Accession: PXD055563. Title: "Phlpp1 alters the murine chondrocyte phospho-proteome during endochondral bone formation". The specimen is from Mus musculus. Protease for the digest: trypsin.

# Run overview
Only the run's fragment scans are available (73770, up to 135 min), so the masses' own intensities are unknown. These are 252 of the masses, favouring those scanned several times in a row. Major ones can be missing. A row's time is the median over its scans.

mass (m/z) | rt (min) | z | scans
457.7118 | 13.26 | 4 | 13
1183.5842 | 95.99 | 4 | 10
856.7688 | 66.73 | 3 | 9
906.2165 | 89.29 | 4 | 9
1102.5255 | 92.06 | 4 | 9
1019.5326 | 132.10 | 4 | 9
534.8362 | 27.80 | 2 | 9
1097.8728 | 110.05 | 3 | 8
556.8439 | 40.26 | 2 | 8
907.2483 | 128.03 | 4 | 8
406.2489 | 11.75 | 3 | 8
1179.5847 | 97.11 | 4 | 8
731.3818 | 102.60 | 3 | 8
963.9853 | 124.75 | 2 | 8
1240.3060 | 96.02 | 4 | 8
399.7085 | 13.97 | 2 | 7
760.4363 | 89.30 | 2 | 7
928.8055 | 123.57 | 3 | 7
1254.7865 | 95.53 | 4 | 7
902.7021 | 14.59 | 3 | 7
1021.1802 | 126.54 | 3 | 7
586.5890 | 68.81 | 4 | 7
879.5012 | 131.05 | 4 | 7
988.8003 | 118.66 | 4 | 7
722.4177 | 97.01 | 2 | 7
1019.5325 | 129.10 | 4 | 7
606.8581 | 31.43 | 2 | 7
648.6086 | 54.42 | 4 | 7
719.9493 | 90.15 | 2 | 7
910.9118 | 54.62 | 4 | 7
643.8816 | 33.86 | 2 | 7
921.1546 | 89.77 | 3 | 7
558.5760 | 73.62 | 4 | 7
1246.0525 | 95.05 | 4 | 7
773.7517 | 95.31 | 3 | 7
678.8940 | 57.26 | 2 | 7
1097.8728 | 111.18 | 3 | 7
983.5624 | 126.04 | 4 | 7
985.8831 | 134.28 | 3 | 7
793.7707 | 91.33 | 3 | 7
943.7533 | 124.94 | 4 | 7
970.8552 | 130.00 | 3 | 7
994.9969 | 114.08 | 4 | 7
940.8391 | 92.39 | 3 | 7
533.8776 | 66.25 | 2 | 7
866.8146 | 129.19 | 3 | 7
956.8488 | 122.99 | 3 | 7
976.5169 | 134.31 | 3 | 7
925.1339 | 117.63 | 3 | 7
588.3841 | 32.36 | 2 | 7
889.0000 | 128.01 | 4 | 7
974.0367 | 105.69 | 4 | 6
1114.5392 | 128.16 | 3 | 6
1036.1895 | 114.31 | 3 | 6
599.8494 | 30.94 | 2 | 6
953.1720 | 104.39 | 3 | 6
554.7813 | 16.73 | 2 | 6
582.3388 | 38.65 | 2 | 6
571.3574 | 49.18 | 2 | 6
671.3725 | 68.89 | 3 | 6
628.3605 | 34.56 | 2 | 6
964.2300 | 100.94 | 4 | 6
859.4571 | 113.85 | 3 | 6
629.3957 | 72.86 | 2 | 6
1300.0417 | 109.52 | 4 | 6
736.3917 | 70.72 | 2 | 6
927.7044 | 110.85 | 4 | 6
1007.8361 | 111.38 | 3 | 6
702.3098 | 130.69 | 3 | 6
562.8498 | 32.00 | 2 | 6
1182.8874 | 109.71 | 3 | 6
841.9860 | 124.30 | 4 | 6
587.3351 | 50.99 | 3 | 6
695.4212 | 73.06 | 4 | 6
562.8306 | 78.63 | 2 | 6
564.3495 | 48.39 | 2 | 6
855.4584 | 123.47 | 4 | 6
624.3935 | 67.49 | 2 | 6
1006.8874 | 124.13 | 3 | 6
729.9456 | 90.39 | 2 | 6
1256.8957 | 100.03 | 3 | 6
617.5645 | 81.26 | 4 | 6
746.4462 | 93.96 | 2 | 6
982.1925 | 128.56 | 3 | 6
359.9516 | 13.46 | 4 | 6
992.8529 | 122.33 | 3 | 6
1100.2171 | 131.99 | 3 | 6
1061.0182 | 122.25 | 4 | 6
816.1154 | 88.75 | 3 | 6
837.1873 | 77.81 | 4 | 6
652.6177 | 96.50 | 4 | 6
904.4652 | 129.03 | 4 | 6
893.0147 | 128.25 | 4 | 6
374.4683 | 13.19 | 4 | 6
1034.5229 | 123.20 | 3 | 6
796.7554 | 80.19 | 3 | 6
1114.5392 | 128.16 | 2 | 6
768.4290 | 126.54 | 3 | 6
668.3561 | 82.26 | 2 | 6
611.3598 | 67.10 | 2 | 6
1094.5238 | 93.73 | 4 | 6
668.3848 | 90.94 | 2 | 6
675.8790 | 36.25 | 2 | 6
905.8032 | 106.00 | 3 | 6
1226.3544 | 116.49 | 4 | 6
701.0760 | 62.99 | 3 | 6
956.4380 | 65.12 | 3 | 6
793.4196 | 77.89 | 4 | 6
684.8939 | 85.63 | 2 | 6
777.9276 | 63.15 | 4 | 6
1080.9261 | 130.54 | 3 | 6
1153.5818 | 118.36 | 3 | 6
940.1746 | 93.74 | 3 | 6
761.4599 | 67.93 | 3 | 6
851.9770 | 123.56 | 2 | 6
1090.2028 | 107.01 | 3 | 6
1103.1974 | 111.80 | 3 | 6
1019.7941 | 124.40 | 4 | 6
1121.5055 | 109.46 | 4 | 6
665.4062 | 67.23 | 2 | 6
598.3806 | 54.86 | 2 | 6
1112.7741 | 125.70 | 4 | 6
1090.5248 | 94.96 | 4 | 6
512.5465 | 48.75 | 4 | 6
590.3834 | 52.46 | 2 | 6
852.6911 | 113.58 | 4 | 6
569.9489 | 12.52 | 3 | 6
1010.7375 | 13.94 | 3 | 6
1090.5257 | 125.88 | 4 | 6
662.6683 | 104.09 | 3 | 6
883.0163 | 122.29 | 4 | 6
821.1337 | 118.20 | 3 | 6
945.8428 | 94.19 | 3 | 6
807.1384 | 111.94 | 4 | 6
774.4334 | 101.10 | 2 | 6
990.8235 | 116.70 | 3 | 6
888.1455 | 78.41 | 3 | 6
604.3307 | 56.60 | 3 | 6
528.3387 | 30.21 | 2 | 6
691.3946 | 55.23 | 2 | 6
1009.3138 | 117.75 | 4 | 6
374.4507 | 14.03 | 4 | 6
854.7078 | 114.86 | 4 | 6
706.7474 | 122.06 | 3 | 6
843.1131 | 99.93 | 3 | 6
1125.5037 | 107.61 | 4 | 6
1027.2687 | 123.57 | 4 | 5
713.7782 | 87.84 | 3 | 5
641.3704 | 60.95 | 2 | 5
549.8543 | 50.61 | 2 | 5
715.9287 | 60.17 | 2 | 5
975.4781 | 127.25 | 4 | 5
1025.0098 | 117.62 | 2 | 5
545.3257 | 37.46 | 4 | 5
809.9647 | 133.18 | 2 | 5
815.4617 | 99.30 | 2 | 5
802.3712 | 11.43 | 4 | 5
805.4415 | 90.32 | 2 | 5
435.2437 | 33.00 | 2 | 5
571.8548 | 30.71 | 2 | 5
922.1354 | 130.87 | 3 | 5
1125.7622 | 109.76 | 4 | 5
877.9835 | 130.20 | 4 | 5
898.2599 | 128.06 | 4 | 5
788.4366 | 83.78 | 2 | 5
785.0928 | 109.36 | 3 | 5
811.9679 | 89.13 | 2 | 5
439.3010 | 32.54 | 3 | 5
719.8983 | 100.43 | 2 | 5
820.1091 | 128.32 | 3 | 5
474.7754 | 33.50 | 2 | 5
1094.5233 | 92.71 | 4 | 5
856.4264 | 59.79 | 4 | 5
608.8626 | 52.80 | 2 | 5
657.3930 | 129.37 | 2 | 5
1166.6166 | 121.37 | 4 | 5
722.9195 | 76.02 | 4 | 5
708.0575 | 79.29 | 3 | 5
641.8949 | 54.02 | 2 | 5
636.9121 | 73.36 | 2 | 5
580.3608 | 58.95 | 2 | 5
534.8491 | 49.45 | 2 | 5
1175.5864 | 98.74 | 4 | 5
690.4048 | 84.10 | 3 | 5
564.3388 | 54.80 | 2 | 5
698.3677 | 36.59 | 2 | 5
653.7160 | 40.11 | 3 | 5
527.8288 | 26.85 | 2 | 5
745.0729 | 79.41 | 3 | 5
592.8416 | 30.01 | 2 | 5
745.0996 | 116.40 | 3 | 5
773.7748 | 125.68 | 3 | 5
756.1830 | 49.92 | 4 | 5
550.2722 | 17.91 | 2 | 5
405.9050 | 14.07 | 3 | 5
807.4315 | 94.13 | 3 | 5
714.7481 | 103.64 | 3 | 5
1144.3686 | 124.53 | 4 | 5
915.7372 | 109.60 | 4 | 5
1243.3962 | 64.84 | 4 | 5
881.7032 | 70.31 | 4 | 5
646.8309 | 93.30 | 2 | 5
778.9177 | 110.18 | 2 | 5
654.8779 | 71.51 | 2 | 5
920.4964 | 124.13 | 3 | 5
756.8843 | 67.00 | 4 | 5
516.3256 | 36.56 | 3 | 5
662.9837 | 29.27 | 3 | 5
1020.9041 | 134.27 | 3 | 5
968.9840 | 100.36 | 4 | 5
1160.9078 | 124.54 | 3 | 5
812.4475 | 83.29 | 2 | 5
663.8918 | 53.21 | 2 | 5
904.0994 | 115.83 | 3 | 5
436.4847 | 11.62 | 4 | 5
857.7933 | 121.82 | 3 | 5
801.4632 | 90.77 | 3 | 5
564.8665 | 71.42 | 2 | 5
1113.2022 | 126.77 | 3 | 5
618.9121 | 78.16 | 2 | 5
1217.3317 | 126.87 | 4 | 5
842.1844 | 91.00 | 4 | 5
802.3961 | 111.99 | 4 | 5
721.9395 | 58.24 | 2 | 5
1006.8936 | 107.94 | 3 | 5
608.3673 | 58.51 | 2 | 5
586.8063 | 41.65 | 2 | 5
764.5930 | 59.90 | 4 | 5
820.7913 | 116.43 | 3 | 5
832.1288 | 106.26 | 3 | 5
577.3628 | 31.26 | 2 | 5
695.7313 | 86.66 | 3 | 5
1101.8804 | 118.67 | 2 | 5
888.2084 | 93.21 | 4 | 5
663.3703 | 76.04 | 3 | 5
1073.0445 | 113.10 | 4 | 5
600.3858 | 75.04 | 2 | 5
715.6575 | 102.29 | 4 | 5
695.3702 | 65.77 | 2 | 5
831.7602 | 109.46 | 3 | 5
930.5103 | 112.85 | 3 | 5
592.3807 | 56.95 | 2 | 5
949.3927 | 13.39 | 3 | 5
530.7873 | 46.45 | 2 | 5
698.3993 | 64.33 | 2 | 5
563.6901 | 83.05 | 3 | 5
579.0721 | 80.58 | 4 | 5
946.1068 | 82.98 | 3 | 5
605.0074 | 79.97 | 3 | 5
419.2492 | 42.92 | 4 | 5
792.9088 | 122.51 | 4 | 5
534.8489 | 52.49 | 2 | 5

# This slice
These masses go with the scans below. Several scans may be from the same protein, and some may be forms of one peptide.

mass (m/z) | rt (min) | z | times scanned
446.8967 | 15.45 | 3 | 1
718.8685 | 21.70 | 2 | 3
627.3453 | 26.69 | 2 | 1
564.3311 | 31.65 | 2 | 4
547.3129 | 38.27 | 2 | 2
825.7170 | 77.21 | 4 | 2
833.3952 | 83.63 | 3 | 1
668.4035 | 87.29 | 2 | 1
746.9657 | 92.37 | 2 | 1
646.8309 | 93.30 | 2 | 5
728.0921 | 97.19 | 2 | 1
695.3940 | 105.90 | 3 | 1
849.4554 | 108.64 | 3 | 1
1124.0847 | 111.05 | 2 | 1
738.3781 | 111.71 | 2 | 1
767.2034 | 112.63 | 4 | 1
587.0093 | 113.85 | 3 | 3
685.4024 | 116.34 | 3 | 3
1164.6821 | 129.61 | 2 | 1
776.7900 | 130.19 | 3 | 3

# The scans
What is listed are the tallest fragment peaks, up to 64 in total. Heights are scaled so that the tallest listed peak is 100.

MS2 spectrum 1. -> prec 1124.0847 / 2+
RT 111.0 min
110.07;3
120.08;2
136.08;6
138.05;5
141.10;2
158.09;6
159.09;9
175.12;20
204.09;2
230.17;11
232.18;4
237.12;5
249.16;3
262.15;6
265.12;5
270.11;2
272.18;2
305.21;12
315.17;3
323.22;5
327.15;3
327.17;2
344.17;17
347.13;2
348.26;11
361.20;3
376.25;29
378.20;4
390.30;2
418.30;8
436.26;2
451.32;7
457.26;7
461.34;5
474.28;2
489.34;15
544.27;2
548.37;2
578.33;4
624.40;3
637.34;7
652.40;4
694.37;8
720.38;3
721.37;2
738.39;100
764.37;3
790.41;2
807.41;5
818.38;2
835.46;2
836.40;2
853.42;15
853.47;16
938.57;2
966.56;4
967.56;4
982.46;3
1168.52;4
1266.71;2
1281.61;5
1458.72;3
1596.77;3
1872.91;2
Peptide candidates:
1. [TMTpro]-ALYSNILGEEN[Deamidated]TYLWR (high, 99%)
Source protein: Solute carrier family 25 member 3 (Slc25a3, Q8VEM8)
Matched peaks:
y(1): 175.12
y(2): 361.20
y(3): 474.28
y(4): 637.34
y(5): 738.39
y(6): 853.42
y(7): 982.46
y(9): 1168.52
y(10): 1281.61
b(1): 376.25
b(2): 489.34
b(3): 652.40
b(5): 853.47
b(6): 966.56
y(1)-NH3: 158.09
y(2)-NH3: 344.17
y(3)-NH3: 457.26
y(5)-H2O: 720.38
y(5)-NH3: 721.37
y(6)-NH3: 836.40
b(5)-H2O: 835.46
a(1): 348.26
a(2): 461.34
a(3): 624.40
int(TY-CO): 237.12
int(TY): 265.12
int(SNI): 315.17
int(TYL): 378.20
imm Y: 136.08
imm W: 159.09
tag ion: 305.21
b(6) M+1: 967.56

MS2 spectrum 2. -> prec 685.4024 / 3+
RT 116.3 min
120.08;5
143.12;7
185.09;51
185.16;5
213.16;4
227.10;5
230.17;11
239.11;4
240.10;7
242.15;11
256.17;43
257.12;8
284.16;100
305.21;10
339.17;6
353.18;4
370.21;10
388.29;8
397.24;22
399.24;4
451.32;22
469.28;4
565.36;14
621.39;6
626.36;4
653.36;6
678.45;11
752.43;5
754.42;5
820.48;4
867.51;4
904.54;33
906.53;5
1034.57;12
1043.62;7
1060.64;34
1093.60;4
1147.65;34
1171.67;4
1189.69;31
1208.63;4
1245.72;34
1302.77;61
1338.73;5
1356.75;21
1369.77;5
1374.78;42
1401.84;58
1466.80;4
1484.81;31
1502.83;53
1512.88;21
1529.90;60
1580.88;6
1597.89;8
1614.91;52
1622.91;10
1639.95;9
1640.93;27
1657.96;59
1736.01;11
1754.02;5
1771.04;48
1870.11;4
Peptide candidates:
1. [Acetyl]-AAVLQQVLERPELNK[TMTpro] (high, 99%)
Source protein: Nucleoprotein TPR (Tpr, F6ZDS4)
Matched peaks:
y(1): 451.32
y(2): 565.36
y(3): 678.45
y(5): 904.54
y(6): 1060.64
y(7): 1189.69
y(8): 1302.77
y(9): 1401.84
y(10): 1529.90
y(11): 1657.96
y(12): 1771.04
y(13): 1870.11
b(2): 185.09
b(3): 284.16
b(4): 397.24
b(6): 653.36
b(7): 752.43
y(6)-NH3: 1043.62
y(7)-H2O: 1171.67
y(10)-NH3: 1512.88
y(11)-H2O: 1639.95
y(11)-NH3: 1640.93
y(11)-H2O(2+): 820.48
y(12)-NH3: 1754.02
a(3): 256.17
int(VL-CO): 185.16
int(VL): 213.16
int(PE): 227.10
int(LQ): 242.15
int(QQ): 257.12
int(LQQ): 370.21
int(LER): 399.24
int(VLQQ): 469.28
tag ion: 305.21

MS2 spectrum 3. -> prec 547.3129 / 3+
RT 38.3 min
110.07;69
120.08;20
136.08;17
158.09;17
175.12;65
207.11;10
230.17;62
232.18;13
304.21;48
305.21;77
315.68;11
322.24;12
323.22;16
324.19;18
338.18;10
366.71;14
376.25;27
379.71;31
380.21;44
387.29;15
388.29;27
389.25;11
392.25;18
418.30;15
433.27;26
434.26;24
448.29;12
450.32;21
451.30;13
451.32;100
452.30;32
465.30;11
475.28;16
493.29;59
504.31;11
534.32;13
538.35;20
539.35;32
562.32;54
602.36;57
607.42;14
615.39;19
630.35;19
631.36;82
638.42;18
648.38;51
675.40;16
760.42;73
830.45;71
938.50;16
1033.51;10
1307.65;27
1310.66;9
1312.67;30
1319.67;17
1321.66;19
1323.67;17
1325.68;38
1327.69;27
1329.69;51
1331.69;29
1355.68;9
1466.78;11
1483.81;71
Peptide candidates:
1. [TMTpro]-QELQDDK[TMTpro]R (fairly high, 90%)
Source protein: Nucleoprotein TPR (Tpr, F6ZDS4)
Matched peaks:
y(1): 175.12
y(2): 607.42
y(2)(2+): 304.21
b(1): 433.27
b(2): 562.32
b(3): 675.40
b(6): 1033.51
y(1)-NH3: 158.09
a(2): 534.32
tag ion: 305.21

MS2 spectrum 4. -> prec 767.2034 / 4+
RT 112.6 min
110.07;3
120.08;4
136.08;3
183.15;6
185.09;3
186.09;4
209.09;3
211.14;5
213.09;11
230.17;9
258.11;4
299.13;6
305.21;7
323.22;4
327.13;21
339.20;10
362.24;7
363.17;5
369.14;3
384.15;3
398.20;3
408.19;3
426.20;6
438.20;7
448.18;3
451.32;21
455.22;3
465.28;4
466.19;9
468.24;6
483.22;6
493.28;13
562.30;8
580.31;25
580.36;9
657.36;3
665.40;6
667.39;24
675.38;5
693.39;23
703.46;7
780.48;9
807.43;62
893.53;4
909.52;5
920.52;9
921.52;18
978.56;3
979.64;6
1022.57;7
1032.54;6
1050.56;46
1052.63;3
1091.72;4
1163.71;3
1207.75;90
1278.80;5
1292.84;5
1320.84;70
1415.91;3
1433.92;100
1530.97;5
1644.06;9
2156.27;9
Peptide candidates:
1. [TMTpro]-K[TMTpro]LELDILPLQEANAELSEK[TMTpro] (high, 99%)
Source protein: Nucleoprotein TPR (Tpr, F6ZDS4)
Matched peaks:
y(1): 451.32
y(2): 580.36
y(3): 667.39
y(4): 780.48
y(5): 909.52
b(3): 979.64
b(5): 1207.75
b(6): 1320.84
b(7): 1433.92
b(8): 1530.97
b(9): 1644.06
y(14)-NH3(2+): 921.52
b(7)-H2O: 1415.91
a(6): 1292.84
int(LP-CO): 183.15
int(AN): 186.09
int(LP): 211.14
int(QE): 258.11
int(PLQ): 339.20
int(PLQE): 468.24
tag ion: 305.21

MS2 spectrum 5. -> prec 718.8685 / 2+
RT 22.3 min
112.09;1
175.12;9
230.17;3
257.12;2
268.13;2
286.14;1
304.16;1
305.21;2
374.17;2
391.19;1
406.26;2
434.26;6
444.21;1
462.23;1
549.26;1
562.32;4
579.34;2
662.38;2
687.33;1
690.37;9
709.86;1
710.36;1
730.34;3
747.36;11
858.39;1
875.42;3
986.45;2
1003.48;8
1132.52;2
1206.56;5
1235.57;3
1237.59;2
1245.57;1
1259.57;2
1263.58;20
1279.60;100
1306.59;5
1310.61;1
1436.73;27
Peptide candidates:
1. [TMTpro]-EQQPTSASER (high, 99%)
Source protein: Nucleoprotein TPR (Tpr, F6ZDS4)
Matched peaks:
y(1): 175.12
y(2): 304.16
y(3): 391.19
y(4): 462.23
y(5): 549.26
y(7): 747.36
y(8): 875.42
y(9): 1003.48
b(1): 434.26
b(2): 562.32
b(3): 690.37
y(3)-NH3: 374.17
y(7)-NH3: 730.34
y(8)-NH3: 858.39
y(9)-NH3: 986.45
a(1): 406.26
a(3): 662.38
p-H2O(2+): 709.86
p-NH3(2+): 710.36
p: 1436.73
int(PTS): 286.14
int(PTSAS): 444.21
imm R-NH3: 112.09
tag ion: 305.21

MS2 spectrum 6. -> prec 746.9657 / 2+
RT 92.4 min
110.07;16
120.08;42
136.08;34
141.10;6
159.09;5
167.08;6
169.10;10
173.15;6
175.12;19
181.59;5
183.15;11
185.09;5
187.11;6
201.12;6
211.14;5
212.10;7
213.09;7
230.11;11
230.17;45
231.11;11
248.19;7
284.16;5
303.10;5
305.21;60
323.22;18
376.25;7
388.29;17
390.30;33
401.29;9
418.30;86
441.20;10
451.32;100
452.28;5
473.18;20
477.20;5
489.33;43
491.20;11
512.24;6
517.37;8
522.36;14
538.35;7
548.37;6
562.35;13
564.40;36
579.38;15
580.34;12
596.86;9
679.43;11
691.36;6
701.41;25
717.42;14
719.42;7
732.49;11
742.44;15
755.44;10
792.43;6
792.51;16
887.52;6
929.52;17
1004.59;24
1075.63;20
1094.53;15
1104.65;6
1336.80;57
Peptide candidates:
1. [TMTpro]-LADPEVLK[TMTpro] (very low, 30%)
2. [TMTpro]-LAPDEVLK[TMTpro] (very low, 20%)
Two adjacent residues could be the other way round.
Source protein: CCR4-NOT transcription complex subunit 4 (Cnot4, Q8BT14), if the peptide is right
Matched peaks, taking the likeliest candidate:
y(1): 451.32
y(2): 564.40
y(4): 792.51
y(6): 1004.59
y(7): 1075.63
b(1): 418.30
b(2): 489.33
b(4): 701.41
b(6): 929.52
a(1): 390.30
int(DPEV): 441.20
tag ion: 305.21

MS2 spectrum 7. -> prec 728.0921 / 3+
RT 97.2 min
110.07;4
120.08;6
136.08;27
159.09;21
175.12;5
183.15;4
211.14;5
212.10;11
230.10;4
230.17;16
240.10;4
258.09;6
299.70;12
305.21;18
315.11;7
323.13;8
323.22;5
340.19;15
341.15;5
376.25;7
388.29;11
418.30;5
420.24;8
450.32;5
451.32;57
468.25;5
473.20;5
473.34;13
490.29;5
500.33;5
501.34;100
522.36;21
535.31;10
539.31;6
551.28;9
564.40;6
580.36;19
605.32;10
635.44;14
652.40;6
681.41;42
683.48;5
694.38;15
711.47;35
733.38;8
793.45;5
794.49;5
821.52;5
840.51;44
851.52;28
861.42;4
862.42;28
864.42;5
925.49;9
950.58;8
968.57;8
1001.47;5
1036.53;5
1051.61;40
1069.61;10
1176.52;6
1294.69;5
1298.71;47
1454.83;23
Peptide candidates:
1. [TMTpro]-PVPLEQTYVGITEK[TMTpro] (high, 99%)
Source protein: U5 small nuclear ribonucleoprotein 200 kDa helicase (Snrnp200, Q6P4T2)
Matched peaks:
y(1): 451.32
y(2): 580.36
y(3): 681.41
y(4): 794.49
y(5): 851.52
y(6): 950.58
b(2): 501.34
b(4): 711.47
b(5): 840.51
b(6): 968.57
b(7): 1069.61
b(7)-H2O: 1051.61
a(2): 473.34
a(4): 683.48
int(PL-CO): 183.15
int(PL): 211.14
int(PLE): 340.19
int(PLEQ): 468.25
imm Y: 136.08
tag ion: 305.21

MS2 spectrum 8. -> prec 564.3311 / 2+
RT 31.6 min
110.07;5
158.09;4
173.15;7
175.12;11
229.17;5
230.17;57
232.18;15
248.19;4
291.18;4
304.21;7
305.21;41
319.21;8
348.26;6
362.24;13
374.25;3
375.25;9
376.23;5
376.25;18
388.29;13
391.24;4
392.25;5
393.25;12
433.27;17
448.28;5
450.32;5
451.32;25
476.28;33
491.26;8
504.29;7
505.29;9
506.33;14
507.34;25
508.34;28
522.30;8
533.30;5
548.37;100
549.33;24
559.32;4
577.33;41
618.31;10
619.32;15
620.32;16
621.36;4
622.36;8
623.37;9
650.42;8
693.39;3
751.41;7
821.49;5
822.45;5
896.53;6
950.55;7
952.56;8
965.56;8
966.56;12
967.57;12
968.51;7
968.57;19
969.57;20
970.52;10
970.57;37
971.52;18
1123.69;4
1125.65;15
Peptide candidates: none found

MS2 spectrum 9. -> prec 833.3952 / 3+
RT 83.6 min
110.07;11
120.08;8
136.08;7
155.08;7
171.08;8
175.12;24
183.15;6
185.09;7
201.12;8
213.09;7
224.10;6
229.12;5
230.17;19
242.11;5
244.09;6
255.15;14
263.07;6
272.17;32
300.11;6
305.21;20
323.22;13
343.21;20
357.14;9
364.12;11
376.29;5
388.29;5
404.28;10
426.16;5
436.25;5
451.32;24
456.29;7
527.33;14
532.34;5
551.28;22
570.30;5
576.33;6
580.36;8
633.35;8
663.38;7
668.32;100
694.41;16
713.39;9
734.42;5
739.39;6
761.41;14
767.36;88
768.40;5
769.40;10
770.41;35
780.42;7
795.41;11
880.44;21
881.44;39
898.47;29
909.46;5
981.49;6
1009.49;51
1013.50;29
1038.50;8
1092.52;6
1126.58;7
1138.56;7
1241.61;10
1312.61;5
Peptide candidates:
1. [TMTpro]-MDTDLETM[Oxidation]DLDQGGEALAPR (high, 99%)
Source protein: U5 small nuclear ribonucleoprotein 200 kDa helicase (Snrnp200, Q6P4T2)
Matched peaks:
y(1): 175.12
y(2): 272.17
y(3): 343.21
y(4): 456.29
y(5): 527.33
y(7): 713.39
y(8): 770.41
y(9): 898.47
y(10): 1013.50
y(11): 1126.58
y(12): 1241.61
b(1): 436.25
b(2): 551.28
b(4): 767.36
b(5): 880.44
b(6): 1009.49
y(2)-NH3: 255.15
y(9)-NH3: 881.44
b(7)-H2O: 1092.52
a(6): 981.49
int(DL-CO): 201.12
int(DL): 229.12
int(DQ): 244.09
int(M[Oxidation]D): 263.07
int(TM[Oxidation]D): 364.12
tag ion: 305.21

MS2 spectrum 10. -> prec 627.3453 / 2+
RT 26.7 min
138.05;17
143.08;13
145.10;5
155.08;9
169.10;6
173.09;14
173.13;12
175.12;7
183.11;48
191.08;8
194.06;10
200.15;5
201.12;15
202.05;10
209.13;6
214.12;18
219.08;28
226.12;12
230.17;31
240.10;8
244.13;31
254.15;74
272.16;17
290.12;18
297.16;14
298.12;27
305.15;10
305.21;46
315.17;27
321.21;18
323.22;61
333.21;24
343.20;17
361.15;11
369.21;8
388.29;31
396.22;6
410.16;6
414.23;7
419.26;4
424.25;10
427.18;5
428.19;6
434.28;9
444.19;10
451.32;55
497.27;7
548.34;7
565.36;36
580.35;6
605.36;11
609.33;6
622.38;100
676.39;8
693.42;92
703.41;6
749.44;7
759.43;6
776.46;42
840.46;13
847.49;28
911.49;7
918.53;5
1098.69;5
Peptide candidates:
1. VTAAAM[Oxidation]AGNK[TMTpro] (high, 99%)
Source protein: Nucleoprotein TPR (Tpr, F6ZDS4)
Matched peaks:
y(1): 451.32
y(2): 565.36
y(3): 622.38
y(4): 693.42
y(5): 840.46
y(6): 911.49
b(2): 201.12
b(3): 272.16
b(4): 343.20
b(5): 414.23
y(2)-NH3: 548.34
y(3)-NH3: 605.36
y(4)-NH3: 676.39
y(5)-CH4SO: 776.46
y(6)-CH4SO: 847.49
y(7)-CH4SO: 918.53
b(2)-H2O: 183.11
b(3)-H2O: 254.15
b(5)-H2O: 396.22
b(6)-CH4SO: 497.27
a(2): 173.13
int(AA): 143.08
int(TA-CO): 145.10
int(TA-H2O): 155.08
int(TA): 173.09
int(AM[Oxidation]-CO): 191.08
int(AAA): 214.12
int(AM[Oxidation]): 219.08
int(TAA-H2O): 226.12
int(TAA): 244.13
int(AAM[Oxidation]): 290.12
int(TAAA): 315.17
int(AAAM[Oxidation]): 361.15
tag ion: 305.21

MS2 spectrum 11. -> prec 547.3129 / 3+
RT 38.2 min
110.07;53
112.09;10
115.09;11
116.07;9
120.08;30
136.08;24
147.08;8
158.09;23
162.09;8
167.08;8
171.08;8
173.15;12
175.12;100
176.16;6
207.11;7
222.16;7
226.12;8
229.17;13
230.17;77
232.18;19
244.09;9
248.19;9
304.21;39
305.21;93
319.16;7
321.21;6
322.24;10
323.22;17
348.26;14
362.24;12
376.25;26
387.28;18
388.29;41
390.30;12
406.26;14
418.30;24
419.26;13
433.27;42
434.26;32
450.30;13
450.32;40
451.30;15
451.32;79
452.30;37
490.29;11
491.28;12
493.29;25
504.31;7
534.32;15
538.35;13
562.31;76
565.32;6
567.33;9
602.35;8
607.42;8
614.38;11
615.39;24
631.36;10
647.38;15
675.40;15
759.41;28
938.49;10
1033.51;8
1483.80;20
Same precursor as scan 3 and at about the same time. Recurring here: scan 3's b(1), b(2), b(3), b(6), y(1), y(2) and y(2)(2+).
Peptide candidates:
1. [TMTpro]-QELQDDK[TMTpro]R (fairly high, 95%)
Source protein: Nucleoprotein TPR (Tpr, F6ZDS4)
Matched peaks:
y(1): 175.12
y(2): 607.42
y(2)(2+): 304.21
b(1): 433.27
b(2): 562.31
b(3): 675.40
b(6): 1033.51
y(1)-NH3: 158.09
a(2): 534.32
imm R-NH3: 112.09
tag ion: 305.21

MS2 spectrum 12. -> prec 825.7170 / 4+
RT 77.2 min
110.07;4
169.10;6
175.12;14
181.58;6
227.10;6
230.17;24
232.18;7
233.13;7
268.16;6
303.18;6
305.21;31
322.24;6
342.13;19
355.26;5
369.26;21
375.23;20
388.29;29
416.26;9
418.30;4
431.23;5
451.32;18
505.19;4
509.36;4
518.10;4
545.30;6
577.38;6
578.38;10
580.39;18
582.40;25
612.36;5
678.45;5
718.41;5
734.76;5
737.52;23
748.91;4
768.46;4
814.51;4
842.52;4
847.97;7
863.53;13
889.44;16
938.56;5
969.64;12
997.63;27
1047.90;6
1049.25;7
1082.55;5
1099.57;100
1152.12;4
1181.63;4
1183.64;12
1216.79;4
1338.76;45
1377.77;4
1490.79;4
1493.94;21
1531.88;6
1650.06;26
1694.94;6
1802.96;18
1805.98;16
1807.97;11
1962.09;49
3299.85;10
Peptide candidates:
1. [TMTpro]-K[TMTpro]PYPEDPAVYK[TMTpro]PLSQEELQR (high, 99%)
Source protein: CCR4-NOT transcription complex subunit 4 (Cnot4, Q8BT14)
Matched peaks:
y(1): 175.12
y(2): 303.18
y(3): 416.26
y(4): 545.30
y(7): 889.44
y(9): 1099.57
y(10): 1531.88
y(11): 1694.94
y(11)(2+): 847.97
y(14): 1962.09
y(17)(2+): 1152.12
b(1): 737.52
b(1)(2+): 369.26
b(3): 997.63
b(5)(2+): 612.36
b(6): 1338.76
b(7)(2+): 718.41
y(9)-NH3: 1082.55
a(3): 969.64
p: 3299.85
int(PA): 169.10
int(PE): 227.10
int(PAV): 268.16
int(PED): 342.13
int(PAVY): 431.23
int(YPED): 505.19
int(PAVYK[TMTpro]): 863.53
tag ion: 305.21

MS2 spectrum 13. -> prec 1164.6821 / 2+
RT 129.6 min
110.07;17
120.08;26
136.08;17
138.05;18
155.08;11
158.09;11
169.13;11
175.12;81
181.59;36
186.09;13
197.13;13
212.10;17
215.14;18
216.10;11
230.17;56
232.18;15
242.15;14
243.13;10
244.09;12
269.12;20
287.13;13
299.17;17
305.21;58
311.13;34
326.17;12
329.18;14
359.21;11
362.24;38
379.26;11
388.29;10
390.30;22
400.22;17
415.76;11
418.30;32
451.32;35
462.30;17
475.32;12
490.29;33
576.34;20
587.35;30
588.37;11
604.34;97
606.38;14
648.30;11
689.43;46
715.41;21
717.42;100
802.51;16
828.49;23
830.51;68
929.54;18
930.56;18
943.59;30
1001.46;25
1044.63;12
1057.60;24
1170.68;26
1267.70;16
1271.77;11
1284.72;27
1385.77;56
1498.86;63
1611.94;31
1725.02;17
Peptide candidates:
1. [TMTpro]-GQNLLLTNLQTIQGILER (high, 99%)
Source protein: Nucleoprotein TPR (Tpr, F6ZDS4)
Matched peaks:
y(1): 175.12
y(5): 587.35
y(6): 715.41
y(7): 828.49
y(8): 929.54
y(9): 1057.60
y(10): 1170.68
y(11): 1284.72
y(12): 1385.77
y(13): 1498.86
y(14): 1611.94
y(15): 1725.02
b(1): 362.24
b(2): 490.29
b(3): 604.34
b(4): 717.42
b(5): 830.51
b(6): 943.59
b(7): 1044.63
b(9): 1271.77
y(1)-NH3: 158.09
y(2)-NH3: 287.13
y(3)-NH3: 400.22
y(11)-NH3: 1267.70
a(2): 462.30
a(3): 576.34
a(4): 689.43
a(5): 802.51
int(QG): 186.09
int(LT-H2O): 197.13
int(LT): 215.14
int(TN): 216.10
int(LQ): 242.15
int(LE): 243.13
int(IQG): 299.17
int(LTN): 329.18
tag ion: 305.21

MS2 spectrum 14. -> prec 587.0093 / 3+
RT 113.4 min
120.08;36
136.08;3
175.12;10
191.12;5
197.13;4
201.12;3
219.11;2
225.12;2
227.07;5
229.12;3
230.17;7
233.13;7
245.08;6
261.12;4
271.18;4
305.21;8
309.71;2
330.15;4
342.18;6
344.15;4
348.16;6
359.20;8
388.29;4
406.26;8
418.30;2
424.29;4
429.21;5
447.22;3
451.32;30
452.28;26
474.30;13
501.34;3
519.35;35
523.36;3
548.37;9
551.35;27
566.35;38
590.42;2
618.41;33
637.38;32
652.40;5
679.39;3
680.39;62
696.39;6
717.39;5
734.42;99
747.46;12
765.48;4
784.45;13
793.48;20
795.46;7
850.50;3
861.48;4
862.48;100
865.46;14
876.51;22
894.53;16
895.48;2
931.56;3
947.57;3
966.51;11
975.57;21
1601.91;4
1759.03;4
Peptide candidates:
1. [TMTpro]-TLVEDLFADK[TMTpro] (high, 99%)
Source protein: U5 small nuclear ribonucleoprotein 200 kDa helicase (Snrnp200, Q6P4T2)
Matched peaks:
y(1): 451.32
y(2): 566.35
y(3): 637.38
y(4): 784.45
b(1): 406.26
b(2): 519.35
b(3): 618.41
b(4): 747.46
b(5): 862.48
b(6): 975.57
b(2)-H2O: 501.34
a(3): 590.42
a(6): 947.57
int(FA-CO): 191.12
int(VE-CO): 201.12
int(FA): 219.11
int(ED-H2O): 227.07
int(VE): 229.12
int(ED): 245.08
int(VED): 344.15
int(DLFA): 447.22
imm F: 120.08
tag ion: 305.21

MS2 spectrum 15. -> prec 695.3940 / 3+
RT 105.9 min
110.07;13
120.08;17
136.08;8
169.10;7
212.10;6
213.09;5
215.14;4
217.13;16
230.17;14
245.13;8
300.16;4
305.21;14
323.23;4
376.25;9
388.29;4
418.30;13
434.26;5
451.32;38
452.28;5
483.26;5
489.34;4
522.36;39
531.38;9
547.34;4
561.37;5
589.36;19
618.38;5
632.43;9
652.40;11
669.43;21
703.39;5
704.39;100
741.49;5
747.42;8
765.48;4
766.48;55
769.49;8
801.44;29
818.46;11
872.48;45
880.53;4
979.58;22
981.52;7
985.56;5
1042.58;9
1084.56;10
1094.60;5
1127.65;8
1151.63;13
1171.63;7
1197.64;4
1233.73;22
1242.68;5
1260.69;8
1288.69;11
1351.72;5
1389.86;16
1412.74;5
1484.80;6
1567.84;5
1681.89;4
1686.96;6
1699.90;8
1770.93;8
Peptide candidates:
1. [TMTpro]-ANVDPALGEFPFAK[TMTpro] (high, 99%)
Source protein: Zinc finger CCHC domain-containing protein 9 (Zcchc9, Q8R1J3)
Matched peaks:
y(1): 451.32
y(2): 522.36
y(3): 669.43
y(4): 766.48
b(1): 376.25
b(3): 589.36
b(4): 704.39
b(5): 801.44
b(6): 872.48
b(7): 985.56
b(8): 1042.58
b(9): 1171.63
y(3)-NH3: 652.40
a(3): 561.37
int(PA): 169.10
int(DP): 213.09
int(FP-CO): 217.13
int(FP): 245.13
int(LGE): 300.16
imm F: 120.08
tag ion: 305.21

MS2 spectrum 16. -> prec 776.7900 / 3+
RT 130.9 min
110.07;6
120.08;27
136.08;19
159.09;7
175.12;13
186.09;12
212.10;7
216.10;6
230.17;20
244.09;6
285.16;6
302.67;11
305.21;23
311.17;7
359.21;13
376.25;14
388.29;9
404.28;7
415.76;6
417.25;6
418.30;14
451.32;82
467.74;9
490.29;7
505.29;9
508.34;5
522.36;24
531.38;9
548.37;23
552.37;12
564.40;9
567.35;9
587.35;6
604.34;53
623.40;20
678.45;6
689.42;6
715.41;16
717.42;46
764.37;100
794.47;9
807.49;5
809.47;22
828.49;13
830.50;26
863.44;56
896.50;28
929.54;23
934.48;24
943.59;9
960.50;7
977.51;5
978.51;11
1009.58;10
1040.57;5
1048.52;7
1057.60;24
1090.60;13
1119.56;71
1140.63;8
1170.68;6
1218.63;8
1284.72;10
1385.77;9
Same neutral mass as scan 13, in a different charge state. Recurring here: scan 13's y(5), y(6), y(7), y(8), y(9), y(10), y(11) and y(12).
Peptide candidates:
1. [TMTpro]-GQNLLLTNLQTIQGILER (high, 99%)
Source protein: Nucleoprotein TPR (Tpr, F6ZDS4)
Matched peaks:
y(1): 175.12
y(3): 417.25
y(5): 587.35
y(6): 715.41
y(7): 828.49
y(8): 929.54
y(9): 1057.60
y(10): 1170.68
y(11): 1284.72
y(12): 1385.77
b(2): 490.29
b(3): 604.34
b(4): 717.42
b(5): 830.50
b(6): 943.59
y(9)-NH3: 1040.57
a(4): 689.42
tag ion: 305.21
Likely also present: [TMTpro]-ILDDDTIITTLENLK[TMTpro], 3+, precursor 775.79. Ions: y(1) 451.32, b(2) 531.38, y(2) 564.40, y(3) 678.45, y(4) 807.49, b(6) 977.51, b(7) 1090.60

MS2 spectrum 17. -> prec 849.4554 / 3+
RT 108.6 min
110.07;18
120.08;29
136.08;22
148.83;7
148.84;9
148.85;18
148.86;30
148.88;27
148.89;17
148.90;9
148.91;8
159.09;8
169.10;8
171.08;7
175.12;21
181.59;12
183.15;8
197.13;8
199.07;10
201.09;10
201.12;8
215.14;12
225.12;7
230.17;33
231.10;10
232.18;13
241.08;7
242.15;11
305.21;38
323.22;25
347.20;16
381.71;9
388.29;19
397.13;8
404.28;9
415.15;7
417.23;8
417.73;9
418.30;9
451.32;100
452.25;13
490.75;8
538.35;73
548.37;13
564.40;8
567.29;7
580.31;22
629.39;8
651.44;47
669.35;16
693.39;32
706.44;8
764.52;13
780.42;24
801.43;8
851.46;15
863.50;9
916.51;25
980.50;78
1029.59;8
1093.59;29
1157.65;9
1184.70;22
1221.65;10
Peptide candidates:
1. [TMTpro]-M[Oxidation]QLSAELQSDTEEILSK[TMTpro] (high, 99%)
Source protein: U5 small nuclear ribonucleoprotein 200 kDa helicase (Snrnp200, Q6P4T2)
Matched peaks:
y(1): 451.32
y(2): 538.35
y(3): 651.44
y(4): 764.52
b(1): 452.25
b(2): 580.31
b(3): 693.39
b(4): 780.42
b(5): 851.46
b(6): 980.50
b(7): 1093.59
b(8): 1221.65
b(3)-CH4SO: 629.39
b(6)-CH4SO: 916.51
b(7)-CH4SO: 1029.59
b(8)-CH4SO: 1157.65
tag ion: 305.21

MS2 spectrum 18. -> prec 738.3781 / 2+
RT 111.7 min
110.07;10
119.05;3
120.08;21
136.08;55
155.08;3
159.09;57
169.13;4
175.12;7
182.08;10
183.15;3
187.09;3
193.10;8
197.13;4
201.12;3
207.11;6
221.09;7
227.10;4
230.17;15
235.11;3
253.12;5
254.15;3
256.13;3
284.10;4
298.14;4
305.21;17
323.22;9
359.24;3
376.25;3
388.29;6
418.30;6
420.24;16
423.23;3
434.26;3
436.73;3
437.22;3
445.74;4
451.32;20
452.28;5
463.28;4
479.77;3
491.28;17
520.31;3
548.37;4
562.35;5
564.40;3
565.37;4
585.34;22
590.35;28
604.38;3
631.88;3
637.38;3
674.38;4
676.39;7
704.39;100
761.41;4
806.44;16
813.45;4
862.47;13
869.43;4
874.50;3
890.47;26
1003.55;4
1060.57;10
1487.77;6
Peptide candidates:
1. [TMTpro]-DAVNWLGYAY (high, 99%)
Source protein: U5 small nuclear ribonucleoprotein 200 kDa helicase (Snrnp200, Q6P4T2)
Matched peaks:
y(1): 182.08
y(2): 253.12
b(1): 420.24
b(2): 491.28
b(3): 590.35
b(4): 704.39
b(5): 890.47
b(6): 1003.55
b(7): 1060.57
y(2)-H2O: 235.11
a(2): 463.28
a(3): 562.35
a(4): 676.39
a(5): 862.47
int(GY-CO): 193.10
int(GY): 221.09
imm Y: 136.08
imm W: 159.09
tag ion: 305.21

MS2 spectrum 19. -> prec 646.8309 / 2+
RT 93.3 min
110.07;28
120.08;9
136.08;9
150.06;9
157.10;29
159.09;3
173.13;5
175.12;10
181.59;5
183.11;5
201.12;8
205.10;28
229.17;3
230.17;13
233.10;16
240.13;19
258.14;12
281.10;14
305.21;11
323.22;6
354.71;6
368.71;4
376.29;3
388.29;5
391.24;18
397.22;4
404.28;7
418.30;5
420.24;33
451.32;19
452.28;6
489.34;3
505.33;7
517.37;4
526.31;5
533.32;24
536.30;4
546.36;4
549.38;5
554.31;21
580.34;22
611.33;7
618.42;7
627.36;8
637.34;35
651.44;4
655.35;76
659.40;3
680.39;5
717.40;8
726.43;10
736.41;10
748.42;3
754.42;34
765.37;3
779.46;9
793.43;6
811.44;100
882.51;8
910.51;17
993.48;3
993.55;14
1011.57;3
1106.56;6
Peptide candidates: unassigned

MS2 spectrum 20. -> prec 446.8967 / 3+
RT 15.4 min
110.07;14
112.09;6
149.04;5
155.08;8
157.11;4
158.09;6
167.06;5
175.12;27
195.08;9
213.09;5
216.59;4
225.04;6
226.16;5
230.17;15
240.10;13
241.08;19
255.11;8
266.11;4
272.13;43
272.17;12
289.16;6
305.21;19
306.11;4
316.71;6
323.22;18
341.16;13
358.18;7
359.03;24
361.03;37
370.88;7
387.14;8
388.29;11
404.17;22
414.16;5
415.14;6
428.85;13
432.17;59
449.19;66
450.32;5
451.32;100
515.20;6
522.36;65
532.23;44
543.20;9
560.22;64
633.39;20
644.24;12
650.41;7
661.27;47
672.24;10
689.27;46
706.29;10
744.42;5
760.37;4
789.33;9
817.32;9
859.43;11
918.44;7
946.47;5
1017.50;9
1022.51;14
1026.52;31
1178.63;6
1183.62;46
Peptide candidates:
1. RDC[Carbamidomethyl]QEQAK[TMTpro] (high, 99%)
Source protein: Nucleoprotein TPR (Tpr, F6ZDS4)
Matched peaks:
y(1): 451.32
y(1)(2+): 226.16
y(2): 522.36
y(3): 650.41
b(2): 272.13
b(3): 432.17
b(3)(2+): 216.59
b(4): 560.22
b(5): 689.27
b(6): 817.32
y(3)-NH3: 633.39
b(2)-NH3: 255.11
b(3)-H2O: 414.16
b(3)-NH3: 415.14
b(4)-NH3: 543.20
b(5)-NH3: 672.24
a(3): 404.17
a(4): 532.23
a(5): 661.27
a(6): 789.33
imm R-NH3: 112.09
tag ion: 305.21

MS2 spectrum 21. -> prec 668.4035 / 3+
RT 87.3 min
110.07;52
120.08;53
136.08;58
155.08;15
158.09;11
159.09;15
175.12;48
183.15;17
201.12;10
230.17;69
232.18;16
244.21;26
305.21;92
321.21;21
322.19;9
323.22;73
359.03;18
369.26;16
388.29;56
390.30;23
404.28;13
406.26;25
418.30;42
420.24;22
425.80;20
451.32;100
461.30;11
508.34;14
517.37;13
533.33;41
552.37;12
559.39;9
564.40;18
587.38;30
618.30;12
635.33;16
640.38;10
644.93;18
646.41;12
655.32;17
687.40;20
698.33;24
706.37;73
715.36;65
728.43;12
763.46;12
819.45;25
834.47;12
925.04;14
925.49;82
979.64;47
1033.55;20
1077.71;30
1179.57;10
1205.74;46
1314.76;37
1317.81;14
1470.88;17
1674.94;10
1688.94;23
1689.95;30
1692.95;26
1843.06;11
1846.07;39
Peptide candidates:
1. [TMTpro]-IDLK[TMTpro]PLPPMTNR (high, 99%)
Source protein: Terminal uridylyltransferase 4 (Tut4, B2RX14)
Matched peaks:
y(1): 175.12
y(5): 618.30
y(6): 715.36
y(8): 925.49
y(10): 1470.88
b(1): 418.30
b(2): 533.33
b(3): 646.41
b(6)(2+): 644.93
y(1)-NH3: 158.09
y(6)-NH3: 698.33
a(1): 390.30
tag ion: 305.21

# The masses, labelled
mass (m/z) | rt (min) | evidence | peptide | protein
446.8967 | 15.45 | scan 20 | RDC[Carbamidomethyl]QEQAK[TMTpro] | Tpr
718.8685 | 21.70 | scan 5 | [TMTpro]-EQQPTSASER | Tpr
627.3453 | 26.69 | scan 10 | VTAAAM[Oxidation]AGNK[TMTpro] | Tpr
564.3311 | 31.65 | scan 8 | unknown | -
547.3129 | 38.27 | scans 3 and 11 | [TMTpro]-QELQDDK[TMTpro]R | Tpr
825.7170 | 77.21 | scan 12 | [TMTpro]-K[TMTpro]PYPEDPAVYK[TMTpro]PLSQEELQR | Cnot4
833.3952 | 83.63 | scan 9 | [TMTpro]-MDTDLETM[Oxidation]DLDQGGEALAPR | Snrnp200
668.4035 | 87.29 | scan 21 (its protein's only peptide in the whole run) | [TMTpro]-IDLK[TMTpro]PLPPMTNR | Tut4 (rests on one peptide)
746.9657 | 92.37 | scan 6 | [TMTpro]-LADPEVLK[TMTpro] (only a guess) | Cnot4, if the peptide is right
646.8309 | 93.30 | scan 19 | unknown | -
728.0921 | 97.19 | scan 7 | [TMTpro]-PVPLEQTYVGITEK[TMTpro] | Snrnp200
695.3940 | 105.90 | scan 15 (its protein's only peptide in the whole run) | [TMTpro]-ANVDPALGEFPFAK[TMTpro] | Zcchc9 (rests on one peptide)
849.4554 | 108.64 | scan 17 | [TMTpro]-M[Oxidation]QLSAELQSDTEEILSK[TMTpro] | Snrnp200
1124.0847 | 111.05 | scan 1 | [TMTpro]-ALYSNILGEEN[Deamidated]TYLWR | Slc25a3
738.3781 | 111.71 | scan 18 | [TMTpro]-DAVNWLGYAY | Snrnp200
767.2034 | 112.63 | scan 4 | [TMTpro]-K[TMTpro]LELDILPLQEANAELSEK[TMTpro] | Tpr
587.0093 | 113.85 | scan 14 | [TMTpro]-TLVEDLFADK[TMTpro] | Snrnp200
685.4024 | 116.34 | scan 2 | [Acetyl]-AAVLQQVLERPELNK[TMTpro] | Tpr
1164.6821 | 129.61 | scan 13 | [TMTpro]-GQNLLLTNLQTIQGILER | Tpr
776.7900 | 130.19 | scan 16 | [TMTpro]-GQNLLLTNLQTIQGILER | Tpr

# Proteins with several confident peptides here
- Scans 2, 3, 4, 5, 10, 11, 13, 16 and 20: 7 peptides of Nucleoprotein TPR (Tpr, F6ZDS4). These scans cover residues 76-90, 885-902, 1090-1097, 1140-1147, 1373-1391, 1751-1760 and 2124-2133 of its 2431 residues.
- Scans 7, 9, 14, 17 and 18: 5 peptides of U5 small nuclear ribonucleoprotein 200 kDa helicase (Snrnp200, Q6P4T2). These scans cover residues 387-406, 682-695, 795-804, 915-924 and 1902-1918 of its 2136 residues.